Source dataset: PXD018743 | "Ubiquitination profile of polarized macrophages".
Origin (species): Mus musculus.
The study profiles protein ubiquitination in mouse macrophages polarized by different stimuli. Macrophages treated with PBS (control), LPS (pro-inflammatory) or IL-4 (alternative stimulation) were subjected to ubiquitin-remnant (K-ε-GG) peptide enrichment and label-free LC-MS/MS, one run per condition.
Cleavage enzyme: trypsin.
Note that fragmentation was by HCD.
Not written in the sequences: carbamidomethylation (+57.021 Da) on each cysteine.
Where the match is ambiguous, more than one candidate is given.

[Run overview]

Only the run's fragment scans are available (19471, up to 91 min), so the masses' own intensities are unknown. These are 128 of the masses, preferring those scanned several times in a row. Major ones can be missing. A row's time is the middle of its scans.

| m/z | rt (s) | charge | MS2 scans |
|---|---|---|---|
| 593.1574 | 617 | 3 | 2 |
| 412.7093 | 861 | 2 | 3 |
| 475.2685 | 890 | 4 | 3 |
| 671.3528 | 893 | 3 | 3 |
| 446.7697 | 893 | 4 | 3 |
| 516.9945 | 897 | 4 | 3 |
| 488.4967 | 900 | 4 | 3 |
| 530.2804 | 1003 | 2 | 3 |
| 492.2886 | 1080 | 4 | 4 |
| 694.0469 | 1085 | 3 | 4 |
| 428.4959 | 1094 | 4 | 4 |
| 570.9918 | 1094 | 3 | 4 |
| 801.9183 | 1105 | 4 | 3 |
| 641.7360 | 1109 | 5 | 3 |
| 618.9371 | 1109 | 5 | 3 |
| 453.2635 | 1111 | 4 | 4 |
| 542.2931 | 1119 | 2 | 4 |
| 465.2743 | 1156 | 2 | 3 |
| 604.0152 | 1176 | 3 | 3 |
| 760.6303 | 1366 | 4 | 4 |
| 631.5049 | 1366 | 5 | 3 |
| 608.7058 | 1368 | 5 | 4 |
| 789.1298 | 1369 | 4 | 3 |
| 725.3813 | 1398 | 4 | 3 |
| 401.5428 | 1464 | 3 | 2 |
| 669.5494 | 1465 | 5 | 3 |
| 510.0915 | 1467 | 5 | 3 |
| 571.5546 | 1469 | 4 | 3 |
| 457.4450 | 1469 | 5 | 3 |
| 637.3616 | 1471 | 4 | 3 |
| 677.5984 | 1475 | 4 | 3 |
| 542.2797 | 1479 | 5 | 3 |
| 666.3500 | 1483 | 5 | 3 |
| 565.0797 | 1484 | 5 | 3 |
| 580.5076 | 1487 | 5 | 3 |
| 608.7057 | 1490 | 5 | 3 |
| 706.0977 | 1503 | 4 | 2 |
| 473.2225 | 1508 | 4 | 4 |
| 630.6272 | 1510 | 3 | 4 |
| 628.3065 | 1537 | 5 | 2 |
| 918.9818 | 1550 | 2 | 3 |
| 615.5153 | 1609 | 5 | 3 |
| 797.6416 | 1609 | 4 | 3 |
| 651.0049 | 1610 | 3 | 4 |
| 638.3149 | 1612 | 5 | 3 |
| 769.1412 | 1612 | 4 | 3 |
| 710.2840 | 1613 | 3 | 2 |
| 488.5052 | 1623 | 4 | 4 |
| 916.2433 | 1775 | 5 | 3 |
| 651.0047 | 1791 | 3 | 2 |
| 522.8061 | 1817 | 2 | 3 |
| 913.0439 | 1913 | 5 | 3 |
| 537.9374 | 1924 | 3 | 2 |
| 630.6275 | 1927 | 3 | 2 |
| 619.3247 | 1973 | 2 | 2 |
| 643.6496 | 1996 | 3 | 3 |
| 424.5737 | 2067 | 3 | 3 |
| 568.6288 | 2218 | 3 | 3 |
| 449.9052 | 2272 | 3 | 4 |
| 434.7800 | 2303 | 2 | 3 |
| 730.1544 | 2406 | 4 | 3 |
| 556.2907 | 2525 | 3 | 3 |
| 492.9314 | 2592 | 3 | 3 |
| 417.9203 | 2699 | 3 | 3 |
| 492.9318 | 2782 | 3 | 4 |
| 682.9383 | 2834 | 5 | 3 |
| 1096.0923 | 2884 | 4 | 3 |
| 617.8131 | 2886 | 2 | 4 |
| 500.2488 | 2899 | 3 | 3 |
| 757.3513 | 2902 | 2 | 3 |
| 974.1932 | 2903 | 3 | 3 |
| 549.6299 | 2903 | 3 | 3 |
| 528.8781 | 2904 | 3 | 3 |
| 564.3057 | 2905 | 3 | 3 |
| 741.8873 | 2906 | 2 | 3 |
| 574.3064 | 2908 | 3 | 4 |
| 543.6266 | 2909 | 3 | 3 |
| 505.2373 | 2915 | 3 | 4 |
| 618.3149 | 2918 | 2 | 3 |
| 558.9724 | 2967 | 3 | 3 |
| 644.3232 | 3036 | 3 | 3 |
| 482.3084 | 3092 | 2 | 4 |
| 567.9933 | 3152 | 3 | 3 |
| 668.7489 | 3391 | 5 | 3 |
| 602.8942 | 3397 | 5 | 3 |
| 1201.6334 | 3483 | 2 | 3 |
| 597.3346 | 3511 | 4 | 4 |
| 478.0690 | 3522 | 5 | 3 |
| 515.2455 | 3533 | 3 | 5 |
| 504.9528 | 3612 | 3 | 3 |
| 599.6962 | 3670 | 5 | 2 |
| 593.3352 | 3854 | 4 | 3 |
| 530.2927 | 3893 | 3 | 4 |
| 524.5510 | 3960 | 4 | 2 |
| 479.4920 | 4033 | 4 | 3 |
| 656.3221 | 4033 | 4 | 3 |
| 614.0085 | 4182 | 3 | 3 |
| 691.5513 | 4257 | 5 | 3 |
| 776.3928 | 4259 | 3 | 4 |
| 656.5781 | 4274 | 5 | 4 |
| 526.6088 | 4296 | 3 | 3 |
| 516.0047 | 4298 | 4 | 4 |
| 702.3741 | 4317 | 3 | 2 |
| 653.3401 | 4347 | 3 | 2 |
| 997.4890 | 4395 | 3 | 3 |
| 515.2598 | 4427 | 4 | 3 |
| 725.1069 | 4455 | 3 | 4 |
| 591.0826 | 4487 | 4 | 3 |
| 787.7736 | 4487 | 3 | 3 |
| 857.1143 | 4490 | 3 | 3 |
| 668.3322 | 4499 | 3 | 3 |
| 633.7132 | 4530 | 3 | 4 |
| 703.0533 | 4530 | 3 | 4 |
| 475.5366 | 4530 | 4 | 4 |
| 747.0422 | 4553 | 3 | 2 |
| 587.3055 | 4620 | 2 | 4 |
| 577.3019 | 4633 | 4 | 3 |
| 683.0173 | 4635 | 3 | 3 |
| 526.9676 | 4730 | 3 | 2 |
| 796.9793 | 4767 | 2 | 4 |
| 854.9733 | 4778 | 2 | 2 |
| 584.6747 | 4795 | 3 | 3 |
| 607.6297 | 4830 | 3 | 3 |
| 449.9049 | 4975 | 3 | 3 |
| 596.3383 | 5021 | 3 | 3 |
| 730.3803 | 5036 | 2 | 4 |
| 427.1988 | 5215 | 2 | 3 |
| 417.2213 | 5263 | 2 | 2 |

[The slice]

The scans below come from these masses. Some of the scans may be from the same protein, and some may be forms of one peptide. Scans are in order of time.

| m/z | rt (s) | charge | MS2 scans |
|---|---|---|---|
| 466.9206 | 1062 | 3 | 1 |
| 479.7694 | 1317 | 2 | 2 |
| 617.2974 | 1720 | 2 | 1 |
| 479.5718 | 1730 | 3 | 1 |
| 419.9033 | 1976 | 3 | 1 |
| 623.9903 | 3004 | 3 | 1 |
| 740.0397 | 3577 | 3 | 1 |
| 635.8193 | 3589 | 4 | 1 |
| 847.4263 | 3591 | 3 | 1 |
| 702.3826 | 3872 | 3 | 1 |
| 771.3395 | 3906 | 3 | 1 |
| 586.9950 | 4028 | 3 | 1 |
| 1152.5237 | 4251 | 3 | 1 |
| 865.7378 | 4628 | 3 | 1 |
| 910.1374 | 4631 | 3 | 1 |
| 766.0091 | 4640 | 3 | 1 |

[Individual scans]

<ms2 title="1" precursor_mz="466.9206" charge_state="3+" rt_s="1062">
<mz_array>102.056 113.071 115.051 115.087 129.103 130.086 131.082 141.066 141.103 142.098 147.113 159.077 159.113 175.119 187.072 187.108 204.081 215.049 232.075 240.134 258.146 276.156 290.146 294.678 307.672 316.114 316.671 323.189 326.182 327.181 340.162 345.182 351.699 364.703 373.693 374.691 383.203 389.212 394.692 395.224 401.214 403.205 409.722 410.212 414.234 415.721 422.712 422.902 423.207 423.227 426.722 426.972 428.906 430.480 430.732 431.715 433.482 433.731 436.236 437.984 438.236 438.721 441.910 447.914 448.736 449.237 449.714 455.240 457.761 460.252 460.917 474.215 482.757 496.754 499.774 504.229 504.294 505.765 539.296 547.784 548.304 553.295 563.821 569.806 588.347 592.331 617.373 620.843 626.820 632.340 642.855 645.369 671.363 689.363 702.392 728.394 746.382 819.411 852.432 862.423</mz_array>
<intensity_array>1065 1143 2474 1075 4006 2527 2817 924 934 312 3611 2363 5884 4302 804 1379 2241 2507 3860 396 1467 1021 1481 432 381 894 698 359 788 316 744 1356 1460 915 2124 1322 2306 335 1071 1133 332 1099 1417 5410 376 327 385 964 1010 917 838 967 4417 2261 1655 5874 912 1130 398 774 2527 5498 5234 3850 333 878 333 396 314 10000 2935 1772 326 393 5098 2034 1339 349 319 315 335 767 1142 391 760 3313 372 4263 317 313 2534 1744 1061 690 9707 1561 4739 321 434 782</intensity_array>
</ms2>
Fragment matches: 147.113 (y1 +K), 276.156 (y2 +E), 728.394 (y7), 364.703 (y7++), 499.774 (y9++ +NR), 620.843 (y10++ +K[GG]), 414.234 (y10+++), 447.914 (y11+++ +T), 159.077 (b2 +GT), 401.214 (b3 +K[GG]), 671.363 (b5 +NR), 505.765 (b9++), 626.820 (b11++ +LE), 129.103 (y1-H2O), 130.086 (y1-NH3), 258.146 (y2-H2O), 141.066 (b2-H2O), 383.203 (b3-H2O), 327.181 (b5-H2O++), 496.754 (b9-H2O++), 553.295 (b10-H2O++), 131.082 (a2), 460.917 (prec-H2O+++), 340.162 (PGNA internal), 102.056 (Imm-E)
Likeliest peptide: GTK[GG]NRPGNALEK, near certain, 98%

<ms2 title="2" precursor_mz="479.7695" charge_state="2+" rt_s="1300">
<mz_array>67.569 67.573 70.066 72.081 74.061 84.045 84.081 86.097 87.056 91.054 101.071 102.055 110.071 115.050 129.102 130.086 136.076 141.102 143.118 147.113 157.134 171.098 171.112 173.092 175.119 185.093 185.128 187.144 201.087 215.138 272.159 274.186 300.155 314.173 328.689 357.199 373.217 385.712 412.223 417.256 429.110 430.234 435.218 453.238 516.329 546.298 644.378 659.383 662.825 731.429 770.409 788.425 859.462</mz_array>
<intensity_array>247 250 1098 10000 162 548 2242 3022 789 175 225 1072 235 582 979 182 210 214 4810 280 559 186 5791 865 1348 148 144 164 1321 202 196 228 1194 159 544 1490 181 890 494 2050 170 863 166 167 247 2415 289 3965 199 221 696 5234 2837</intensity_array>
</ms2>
Fragment matches: 175.119 (y1 +R), 417.256 (y2 +K[GG]), 546.298 (y3 +E), 659.383 (y4 +L), 788.425 (y5 +E), 859.462 (y6 +A), 430.234 (y6++), 171.112 (b2 +VA), 300.155 (b3 +E), 770.409 (y5-H2O), 385.712 (y5-H2O++), 143.118 (a2), 272.159 (a3), 173.092 (AE-CO internal), 201.087 (AE internal), 314.173 (AEL internal), 72.081 (Imm-V), 84.045 (Imm-E-H2O), 86.097 (Imm-L/I), 102.055 (Imm-E)
Likeliest peptide: VAELEK[GG]R, near certain, 99%

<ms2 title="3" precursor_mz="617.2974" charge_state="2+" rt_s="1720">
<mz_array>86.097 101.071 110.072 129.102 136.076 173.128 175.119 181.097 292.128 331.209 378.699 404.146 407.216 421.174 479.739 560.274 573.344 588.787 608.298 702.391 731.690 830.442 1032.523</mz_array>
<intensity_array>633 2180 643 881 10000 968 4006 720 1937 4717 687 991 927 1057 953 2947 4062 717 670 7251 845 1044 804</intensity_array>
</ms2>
Fragment matches: 175.119 (y1 +R), 331.209 (y3 +GV), 573.344 (y4 +K[GG]), 702.391 (y5 +E), 830.442 (y6 +Q), 404.146 (b3 +[Gln->pyro-Glu]-QEY), 407.216 (y6-NH3++), 608.298 (prec-H2O++), 292.128 (YQ internal), 421.174 (EYQ internal), 101.071 (Imm-Q), 136.076 (Imm-Y)
Likeliest peptide: [Gln->pyro-Glu]-QEYQEK[GG]GVR, near certain, 99%

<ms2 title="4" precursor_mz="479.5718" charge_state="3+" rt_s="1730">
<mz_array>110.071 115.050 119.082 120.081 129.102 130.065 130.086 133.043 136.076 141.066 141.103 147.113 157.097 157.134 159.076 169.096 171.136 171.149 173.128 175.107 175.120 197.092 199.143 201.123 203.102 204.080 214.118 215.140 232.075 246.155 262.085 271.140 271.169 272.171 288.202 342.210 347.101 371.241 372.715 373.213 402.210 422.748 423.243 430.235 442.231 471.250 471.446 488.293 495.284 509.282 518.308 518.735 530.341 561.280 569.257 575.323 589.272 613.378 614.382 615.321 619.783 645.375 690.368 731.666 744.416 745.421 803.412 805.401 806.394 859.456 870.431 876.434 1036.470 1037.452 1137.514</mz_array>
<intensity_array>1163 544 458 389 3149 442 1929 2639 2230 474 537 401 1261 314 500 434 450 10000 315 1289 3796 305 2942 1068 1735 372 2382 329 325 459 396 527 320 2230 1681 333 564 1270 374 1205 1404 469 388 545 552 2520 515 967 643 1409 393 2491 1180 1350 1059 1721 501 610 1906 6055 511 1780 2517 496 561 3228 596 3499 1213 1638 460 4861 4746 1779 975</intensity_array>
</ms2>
Fragment matches: 175.120 (y1 +R), 288.202 (y2 +L), 530.341 (y3 +K[GG]), 690.368 (y4 +C), 805.401 (y5 +D), 876.434 (y6 +A), 1036.470 (y7 +C), 518.735 (y7++), 1137.514 (y8 +T), 569.257 (y8++), 619.783 (y9++ +T), 199.143 (b2 +VV), 171.149 (a2), 347.101 (CAD internal), 133.043 (Imm-C(cam))
Likeliest peptide: VVTTCADCK[GG]LR, near certain, 99%

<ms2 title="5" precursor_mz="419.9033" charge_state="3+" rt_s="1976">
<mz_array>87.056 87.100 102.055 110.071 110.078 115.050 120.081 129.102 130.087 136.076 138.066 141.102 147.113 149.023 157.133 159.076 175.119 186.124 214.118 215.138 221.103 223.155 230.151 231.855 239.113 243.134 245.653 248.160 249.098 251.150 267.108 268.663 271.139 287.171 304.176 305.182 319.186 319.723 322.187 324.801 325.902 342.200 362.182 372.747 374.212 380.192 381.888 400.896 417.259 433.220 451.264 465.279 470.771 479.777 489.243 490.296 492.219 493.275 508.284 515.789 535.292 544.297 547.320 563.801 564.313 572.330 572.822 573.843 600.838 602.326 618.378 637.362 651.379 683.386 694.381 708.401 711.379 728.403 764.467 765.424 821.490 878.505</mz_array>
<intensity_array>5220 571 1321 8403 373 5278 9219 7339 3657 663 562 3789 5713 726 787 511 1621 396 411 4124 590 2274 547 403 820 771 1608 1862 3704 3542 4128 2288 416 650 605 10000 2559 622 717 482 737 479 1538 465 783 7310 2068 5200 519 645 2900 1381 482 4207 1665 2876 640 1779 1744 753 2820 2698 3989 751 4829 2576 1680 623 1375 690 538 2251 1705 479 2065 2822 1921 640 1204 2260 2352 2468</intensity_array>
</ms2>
Fragment matches: 147.113 (y1 +K), 248.160 (y2 +T), 305.182 (y3 +G), 547.320 (y4 +K[GG]), 694.381 (y5 +F), 765.424 (y6 +A), 878.505 (y7 +L), 508.284 (y8++ +H), 243.134 (b2 +LE), 380.192 (b3 +H), 493.275 (b4 +L), 564.313 (b5 +A), 711.379 (b6 +F), 129.102 (y1-H2O), 130.087 (y1-NH3), 230.151 (y2-H2O), 287.171 (y3-H2O), 374.212 (y6-H2O++), 563.801 (y9-H2O++), 362.182 (b3-H2O), 215.138 (a2), 465.279 (a4), 683.386 (a6), 159.076 (GT internal), 223.155 (HL-CO internal), 239.113 (EH-CO internal), 249.098 (EH-H2O internal), 251.150 (HL internal), 267.108 (EH internal), 322.187 (HLA internal), 102.055 (Imm-E), 110.071 (Imm-H), 120.081 (Imm-F)
Likeliest peptide: LEHLAFK[GG]GTK, near certain, 99%

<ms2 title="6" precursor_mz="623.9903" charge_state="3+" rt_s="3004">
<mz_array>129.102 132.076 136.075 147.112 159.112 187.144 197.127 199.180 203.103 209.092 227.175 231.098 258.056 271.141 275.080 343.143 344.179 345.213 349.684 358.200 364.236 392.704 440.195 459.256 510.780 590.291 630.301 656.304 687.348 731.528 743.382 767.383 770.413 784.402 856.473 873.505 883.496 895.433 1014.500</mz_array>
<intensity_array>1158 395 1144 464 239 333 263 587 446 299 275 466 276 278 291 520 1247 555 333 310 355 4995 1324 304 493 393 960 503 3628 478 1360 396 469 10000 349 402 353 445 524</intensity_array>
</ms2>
Fragment matches: 147.112 (y1 +K), 345.213 (y3 +PT), 459.256 (y4 +N), 590.291 (y5 +M), 687.348 (y6 +P), 344.179 (y6++), 784.402 (y7 +P), 392.704 (y7++), 1014.500 (y9 +TE), 275.080 (b2 +NC), 630.301 (b4 +K[GG]I), 743.382 (b5 +L), 856.473 (b6 +L), 129.102 (y1-H2O), 895.433 (y8-H2O), 258.056 (b2-NH3), 199.180 (IL-CO internal), 203.103 (TE-CO internal), 227.175 (IL internal), 231.098 (TE internal), 343.143 (PMN internal), 440.195 (PPMN internal)
Likeliest peptide: NCK[GG]ILLTEPPMNPTK, near certain, 99%

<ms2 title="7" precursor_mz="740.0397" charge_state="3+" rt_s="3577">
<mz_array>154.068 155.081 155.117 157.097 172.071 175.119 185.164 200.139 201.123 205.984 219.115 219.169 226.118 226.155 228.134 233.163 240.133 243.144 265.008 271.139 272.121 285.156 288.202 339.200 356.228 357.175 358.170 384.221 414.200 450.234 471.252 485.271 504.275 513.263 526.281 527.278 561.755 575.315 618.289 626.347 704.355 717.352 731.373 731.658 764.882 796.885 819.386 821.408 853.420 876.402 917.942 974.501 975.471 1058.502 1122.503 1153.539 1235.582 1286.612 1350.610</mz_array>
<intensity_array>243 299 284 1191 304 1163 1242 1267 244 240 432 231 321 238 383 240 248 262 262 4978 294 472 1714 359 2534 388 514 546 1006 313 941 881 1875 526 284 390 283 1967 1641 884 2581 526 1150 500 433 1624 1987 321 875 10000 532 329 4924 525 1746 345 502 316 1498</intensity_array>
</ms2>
Fragment matches: 175.119 (y1 +R), 288.202 (y2 +L), 504.275 (y4 +SE), 575.315 (y5 +A), 704.355 (y6 +E), 819.386 (y7 +D), 876.402 (y8 +G), 975.471 (y9 +V), 1122.503 (y10 +M[Oxidation]), 561.755 (y10++), 1235.582 (y11 +L), 1350.610 (y12 +D), 796.885 (y13++ +K[GG]), 853.420 (y14++ +I), 917.942 (y15++ +E), 157.097 (b2 +VG), 271.139 (b3 +N), 384.221 (b4 +I), 513.263 (b5 +E), 626.347 (b6 +I), 1058.502 (y10-CH4SO), 1286.612 (y12-CH4SO), 764.882 (y13-CH4SO++), 243.144 (a3), 356.228 (a4), 485.271 (a5), 172.071 (GN internal), 200.139 (NI-CO internal), 228.134 (NI internal), 272.121 (VGD internal), 285.156 (GNI internal), 357.175 (NIE internal), 358.170 (K[GG]D internal), 414.200 (GNIE internal), 471.252 (IK[GG]D internal), 618.289 (K[GG]DLM[Oxidation] internal)
Likeliest peptide: VGNIEIK[GG]DLM[Oxidation]VGDEASELR, near certain, 99%

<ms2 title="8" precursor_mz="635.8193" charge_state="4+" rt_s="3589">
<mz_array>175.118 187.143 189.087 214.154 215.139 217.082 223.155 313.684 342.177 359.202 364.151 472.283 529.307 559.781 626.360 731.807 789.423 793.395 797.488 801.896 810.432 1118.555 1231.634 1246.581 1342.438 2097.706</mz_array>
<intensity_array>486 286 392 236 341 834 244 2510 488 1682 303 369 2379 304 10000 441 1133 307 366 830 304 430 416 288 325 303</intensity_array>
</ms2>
Fragment matches: 175.118 (y1 +R), 359.202 (y3 +PS), 472.283 (y4 +L), 529.307 (y5 +G), 626.360 (y6 +P), 313.684 (y6++), 789.423 (y7 +Y), 217.082 (b2 +SE), 364.151 (b3 +F), 1118.555 (b8), 559.781 (b8++), 1231.634 (b9 +L), 342.177 (y3-NH3), 801.896 (b14-H2O++), 189.087 (a2)
Likeliest peptide: SEFYK[GG]HIVLSGGSTMYPGLPSR, very likely, 90%

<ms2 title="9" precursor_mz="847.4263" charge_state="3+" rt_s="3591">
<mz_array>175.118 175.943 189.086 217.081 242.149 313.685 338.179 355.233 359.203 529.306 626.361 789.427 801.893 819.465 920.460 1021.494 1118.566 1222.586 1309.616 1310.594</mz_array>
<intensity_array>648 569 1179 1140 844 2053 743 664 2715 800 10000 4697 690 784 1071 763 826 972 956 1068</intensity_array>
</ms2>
Same neutral mass as scan 8, in a different charge state and at about the same time. Recurring here: that scan's b2, b8, y1, y3, y5, y6, y6++ and y7.
Fragment matches: 175.118 (y1 +R), 359.203 (y3 +PS), 529.306 (y5 +GL), 626.361 (y6 +P), 313.685 (y6++), 789.427 (y7 +Y), 920.460 (y8 +M), 1021.494 (y9 +T), 1222.586 (y12 +GGS), 1309.616 (y13 +S), 217.081 (b2 +SE), 1118.566 (b8), 801.893 (b14-H2O++), 189.086 (a2)
Likeliest peptide: SEFYK[GG]HIVLSGGSTMYPGLPSR, near certain, 99%

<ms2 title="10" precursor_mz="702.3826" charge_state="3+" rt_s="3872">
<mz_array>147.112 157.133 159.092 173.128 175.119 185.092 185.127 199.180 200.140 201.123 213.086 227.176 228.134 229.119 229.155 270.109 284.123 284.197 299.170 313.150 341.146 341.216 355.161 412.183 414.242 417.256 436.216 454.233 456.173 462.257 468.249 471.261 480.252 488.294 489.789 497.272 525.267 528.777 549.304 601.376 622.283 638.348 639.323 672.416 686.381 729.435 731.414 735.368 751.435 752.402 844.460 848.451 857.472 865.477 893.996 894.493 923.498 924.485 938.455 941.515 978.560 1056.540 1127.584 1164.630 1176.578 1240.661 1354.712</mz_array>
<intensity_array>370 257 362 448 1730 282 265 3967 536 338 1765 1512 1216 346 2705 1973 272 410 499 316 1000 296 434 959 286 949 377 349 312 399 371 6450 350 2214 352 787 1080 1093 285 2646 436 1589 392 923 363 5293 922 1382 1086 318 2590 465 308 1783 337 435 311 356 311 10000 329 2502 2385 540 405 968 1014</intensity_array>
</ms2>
Fragment matches: 175.119 (y1 +R), 417.256 (y2 +K[GG]), 488.294 (y3 +A), 601.376 (y4 +L), 672.416 (y5 +A), 729.435 (y6 +G), 844.460 (y7 +D), 941.515 (y8 +P), 471.261 (y8++), 1056.540 (y9 +D), 528.777 (y9++), 1127.584 (y10 +A), 1240.661 (y11 +L), 1354.712 (y12 +N), 227.176 (b2 +LL), 284.197 (b3 +G), 638.348 (b7), 751.435 (b8 +I), 865.477 (b9 +N), 978.560 (b10 +L), 1164.630 (b12 +AD), 923.498 (y8-H2O), 924.485 (y8-NH3), 462.257 (y8-H2O++), 549.304 (b6-H2O), 848.451 (b9-NH3), 199.180 (a2), 157.133 (AI-CO internal), 185.092 (PD-CO internal), 185.127 (AI internal), 200.140 (IN-CO internal), 213.086 (PD internal), 228.134 (IN internal), 270.109 (GPD internal), 284.123 (PDA internal), 299.170 (AIN internal), 341.146 (GPDA internal), 341.216 (INL internal), 355.161 (PDAA internal), 525.267 (PDGALA internal)
Likeliest peptide: LLGPDAAINLADPDGALAK[GG]R, near certain, 99%

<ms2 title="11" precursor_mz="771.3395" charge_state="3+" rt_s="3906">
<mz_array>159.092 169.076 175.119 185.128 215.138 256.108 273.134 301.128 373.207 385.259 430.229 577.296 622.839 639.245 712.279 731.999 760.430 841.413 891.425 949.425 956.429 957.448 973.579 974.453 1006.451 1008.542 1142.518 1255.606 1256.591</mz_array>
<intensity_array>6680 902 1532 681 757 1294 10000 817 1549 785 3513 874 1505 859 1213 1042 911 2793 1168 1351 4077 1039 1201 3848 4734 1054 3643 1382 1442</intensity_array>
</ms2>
Fragment matches: 373.207 (y3 +PEK), 430.229 (y4 +G), 577.296 (y5 +F), 841.413 (y7 +YT), 956.429 (y8 +D), 1142.518 (y9 +W), 1255.606 (y10 +L), 891.425 (y13++ +M[Oxidation]K[GG]H), 1006.451 (y15++ +DD), 301.128 (b2 +NW), 974.453 (y15-CH4SO++), 273.134 (a2), 159.092 (Imm-W)
Likeliest peptide: NWDDM[Oxidation]K[GG]HLWDYTFGPEK, near certain, 99%

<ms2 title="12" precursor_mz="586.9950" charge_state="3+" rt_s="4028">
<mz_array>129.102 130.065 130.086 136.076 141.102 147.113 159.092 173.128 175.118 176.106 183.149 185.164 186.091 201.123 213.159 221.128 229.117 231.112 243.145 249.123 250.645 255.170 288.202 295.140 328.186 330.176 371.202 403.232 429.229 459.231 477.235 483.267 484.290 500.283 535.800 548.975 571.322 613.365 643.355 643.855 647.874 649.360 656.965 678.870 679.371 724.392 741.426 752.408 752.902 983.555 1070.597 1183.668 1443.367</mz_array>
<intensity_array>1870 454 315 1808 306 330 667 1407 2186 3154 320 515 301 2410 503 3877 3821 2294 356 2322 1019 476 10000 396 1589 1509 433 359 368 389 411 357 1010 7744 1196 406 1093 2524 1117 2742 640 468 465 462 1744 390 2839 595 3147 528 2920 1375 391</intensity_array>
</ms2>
Fragment matches: 175.118 (y1 +R), 288.202 (y2 +L), 403.232 (y3 +D), 500.283 (y4 +P), 250.645 (y4++), 613.365 (y5 +L), 741.426 (y6 +Q), 983.555 (y7 +K[GG]), 1070.597 (y8 +S), 535.800 (y8++), 1183.668 (y9 +L), 249.123 (b2 +FT), 477.235 (b4 +VE), 678.870 (b11++), 724.392 (y6-NH3), 231.112 (b2-H2O), 330.176 (b3-H2O), 221.128 (a2), 173.128 (TV-CO internal), 185.164 (VL-CO internal), 201.123 (TV internal), 213.159 (VL internal), 229.117 (VE internal), 328.186 (VEV internal), 371.202 (K[GG]Q internal), 484.290 (K[GG]QL internal), 571.322 (LSK[GG]Q internal)
Likeliest peptide: FTVEVLSK[GG]QLPDLR, near certain, 99%

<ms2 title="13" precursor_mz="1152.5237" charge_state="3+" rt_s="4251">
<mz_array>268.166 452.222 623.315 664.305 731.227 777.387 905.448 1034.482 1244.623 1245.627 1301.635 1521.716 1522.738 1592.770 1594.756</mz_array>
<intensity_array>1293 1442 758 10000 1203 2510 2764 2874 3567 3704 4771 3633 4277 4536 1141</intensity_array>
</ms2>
Fragment matches: 452.222 (y3 +YNR), 664.305 (y5 +PD), 777.387 (y6 +L), 905.448 (y7 +Q), 1034.482 (y8 +E), 1244.623 (y10 +PI), 1301.635 (y11 +G), 1521.716 (y13 +GY), 1592.770 (y14 +A), 268.166 (PAV internal), 1245.627 (y10 M+1)
Likeliest peptide: DICSK[GG]YFYDQCPAVAGYGPIEQLPDYNR isolated at M+2, very likely, 90%

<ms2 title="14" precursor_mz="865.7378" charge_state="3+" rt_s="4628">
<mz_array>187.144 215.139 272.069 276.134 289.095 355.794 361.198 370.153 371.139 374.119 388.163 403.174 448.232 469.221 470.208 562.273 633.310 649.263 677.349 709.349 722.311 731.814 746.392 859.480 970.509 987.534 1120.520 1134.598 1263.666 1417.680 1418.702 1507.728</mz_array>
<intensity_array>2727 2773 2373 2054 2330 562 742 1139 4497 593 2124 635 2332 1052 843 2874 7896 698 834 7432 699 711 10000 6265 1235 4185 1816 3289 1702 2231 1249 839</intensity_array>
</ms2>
Fragment matches: 361.198 (y2 +WR), 448.232 (y3 +S), 562.273 (y4 +N), 633.310 (y5 +A), 746.392 (y6 +L), 859.480 (y7 +I), 987.534 (y8 +Q), 1134.598 (y9 +F), 1263.666 (y10 +E), 1507.728 (y12 +DE), 289.095 (b2 +QC), 388.163 (b3 +V), 970.509 (y8-NH3), 272.069 (b2-NH3), 370.153 (b3-H2O), 371.139 (b3-NH3), 469.221 (b4-H2O), 470.208 (b4-NH3), 722.311 (b11-H2O++), 276.134 (FQ internal), 374.119 (DEE internal), 403.174 (CK[GG] internal)
Likeliest peptide: QCVVCK[GG]QADEEFQILANSWR, near certain, 99%

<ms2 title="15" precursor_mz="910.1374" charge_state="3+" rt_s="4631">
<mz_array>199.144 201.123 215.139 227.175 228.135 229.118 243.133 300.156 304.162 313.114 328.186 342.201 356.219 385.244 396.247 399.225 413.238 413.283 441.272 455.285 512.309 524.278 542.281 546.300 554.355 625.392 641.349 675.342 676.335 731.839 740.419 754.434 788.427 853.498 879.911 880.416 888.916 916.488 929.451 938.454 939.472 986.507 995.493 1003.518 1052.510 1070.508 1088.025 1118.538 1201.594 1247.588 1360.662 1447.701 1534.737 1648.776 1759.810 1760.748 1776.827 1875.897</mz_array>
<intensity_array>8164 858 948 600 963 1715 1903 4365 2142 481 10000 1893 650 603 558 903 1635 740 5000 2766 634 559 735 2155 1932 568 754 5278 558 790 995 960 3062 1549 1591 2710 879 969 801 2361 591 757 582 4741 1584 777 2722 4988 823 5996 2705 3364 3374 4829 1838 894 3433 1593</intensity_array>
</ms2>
Fragment matches: 304.162 (y2 +ER), 546.300 (y3 +K[GG]), 675.342 (y4 +E), 788.427 (y5 +I), 916.488 (y6 +Q), 1003.518 (y7 +S), 1118.538 (y8 +D), 1247.588 (y9 +E), 1360.662 (y10 +L), 1447.701 (y11 +S), 1534.737 (y12 +S), 1648.776 (y13 +N), 1776.827 (y14 +Q), 888.916 (y14++), 1875.897 (y15 +V), 938.454 (y15++), 1052.510 (y17++ +DI), 1088.025 (y18++ +A), 199.144 (b2 +VV), 328.186 (b3 +E), 441.272 (b4 +L), 554.355 (b5 +L), 625.392 (b6 +A), 740.419 (b7 +D), 853.498 (b8 +I), 1759.810 (y14-NH3), 879.911 (y14-H2O++), 880.416 (y14-NH3++), 929.451 (y15-H2O++), 201.123 (SL internal), 215.139 (EL-CO internal), 227.175 (LL internal), 228.135 (VQ internal), 229.118 (VE internal), 243.133 (EL internal), 300.156 (LAD internal), 342.201 (VEL internal), 356.219 (ELL internal), 399.225 (ADIV internal), 413.238 (LLAD internal), 455.285 (VELL internal)
Likeliest peptide: VVELLADIVQNSSLEDSQIEK[GG]ER, near certain, 99%

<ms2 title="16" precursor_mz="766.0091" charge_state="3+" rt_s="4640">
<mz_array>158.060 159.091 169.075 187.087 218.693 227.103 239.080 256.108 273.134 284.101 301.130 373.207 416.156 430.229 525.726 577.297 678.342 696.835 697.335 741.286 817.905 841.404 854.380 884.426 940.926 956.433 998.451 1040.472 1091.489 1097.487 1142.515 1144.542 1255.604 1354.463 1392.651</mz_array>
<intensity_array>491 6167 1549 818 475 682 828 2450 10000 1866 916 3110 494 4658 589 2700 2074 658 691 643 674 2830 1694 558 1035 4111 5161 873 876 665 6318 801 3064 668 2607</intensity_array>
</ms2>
Compared with scan 11, this peptide measures about 15.99 Da lighter. The peaks in common include that scan's b2, y3, y4, y5, y7, y8, y9 and y10. Moved by the same mass, divided by the ion's charge: that scan's y15++ to 998.451.
Fragment matches: 373.207 (y3 +PEK), 430.229 (y4 +G), 577.297 (y5 +F), 678.342 (y6 +T), 841.404 (y7 +Y), 956.433 (y8 +D), 1142.515 (y9 +W), 1255.604 (y10 +L), 1392.651 (y11 +H), 696.835 (y11++), 817.905 (y12++ +K[GG]), 940.926 (y14++ +DM), 998.451 (y15++ +D), 1091.489 (y16++ +W), 301.130 (b2 +NW), 416.156 (b3 +D), 284.101 (b2-NH3), 273.134 (a2), 227.103 (PE internal), 159.091 (Imm-W), 697.335 (y11++ M+1)
Likeliest peptide: NWDDMK[GG]HLWDYTFGPEK, near certain, 99%

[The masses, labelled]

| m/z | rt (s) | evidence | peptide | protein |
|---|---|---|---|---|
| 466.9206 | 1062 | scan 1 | GTK[GG]NRPGNALEK | Uqcrc1 |
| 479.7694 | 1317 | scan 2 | VAELEK[GG]R | Dctn2 |
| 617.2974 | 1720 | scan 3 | [Gln->pyro-Glu]-QEYQEK[GG]GVR | Actr2 |
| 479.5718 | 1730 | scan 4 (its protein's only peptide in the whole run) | VVTTCADCK[GG]LR | Wdr76 (rests on one peptide) |
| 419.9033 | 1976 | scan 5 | LEHLAFK[GG]GTK | Uqcrc1 |
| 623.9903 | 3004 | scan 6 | NCK[GG]ILLTEPPMNPTK | Actr2 |
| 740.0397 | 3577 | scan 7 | VGNIEIK[GG]DLM[Oxidation]VGDEASELR | Actr2 |
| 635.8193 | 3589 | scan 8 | SEFYK[GG]HIVLSGGSTMYPGLPSR | Actr2 |
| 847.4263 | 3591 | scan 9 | SEFYK[GG]HIVLSGGSTMYPGLPSR | Actr2 |
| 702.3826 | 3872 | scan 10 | LLGPDAAINLADPDGALAK[GG]R | Dctn2 |
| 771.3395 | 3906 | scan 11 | NWDDM[Oxidation]K[GG]HLWDYTFGPEK | Actr2 |
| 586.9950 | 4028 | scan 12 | FTVEVLSK[GG]QLPDLR | Helz2 |
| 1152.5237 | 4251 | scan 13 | DICSK[GG]YFYDQCPAVAGYGPIEQLPDYNR isolated at M+2 | Uqcrc1 |
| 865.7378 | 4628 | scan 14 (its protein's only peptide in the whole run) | QCVVCK[GG]QADEEFQILANSWR | Magt1 (rests on one peptide) |
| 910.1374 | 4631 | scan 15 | VVELLADIVQNSSLEDSQIEK[GG]ER | Uqcrc1 |
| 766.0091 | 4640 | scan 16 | NWDDMK[GG]HLWDYTFGPEK | Actr2 |

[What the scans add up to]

- Scans 1, 5, 13 and 15: 4 peptides of Cytochrome b-c1 complex subunit 1, mitochondrial (Uqcrc1, Q9CZ13). These scans cover residues 93-111, 143-165 and 443-470 of its 480 residues.
- Scans 2 and 10: 2 peptides of Dynactin subunit 2 (Dctn2, Q99KJ8). These scans cover residues 157-176 and 225-231 of its 402 residues.
- Scans 3, 6, 7, 8, 9, 11 and 16: 5 peptides of Actin-related protein 2 (Actr2, P61161). These scans cover residues 47-65, 81-97, 104-118, 295-316 and 376-384 of its 394 residues.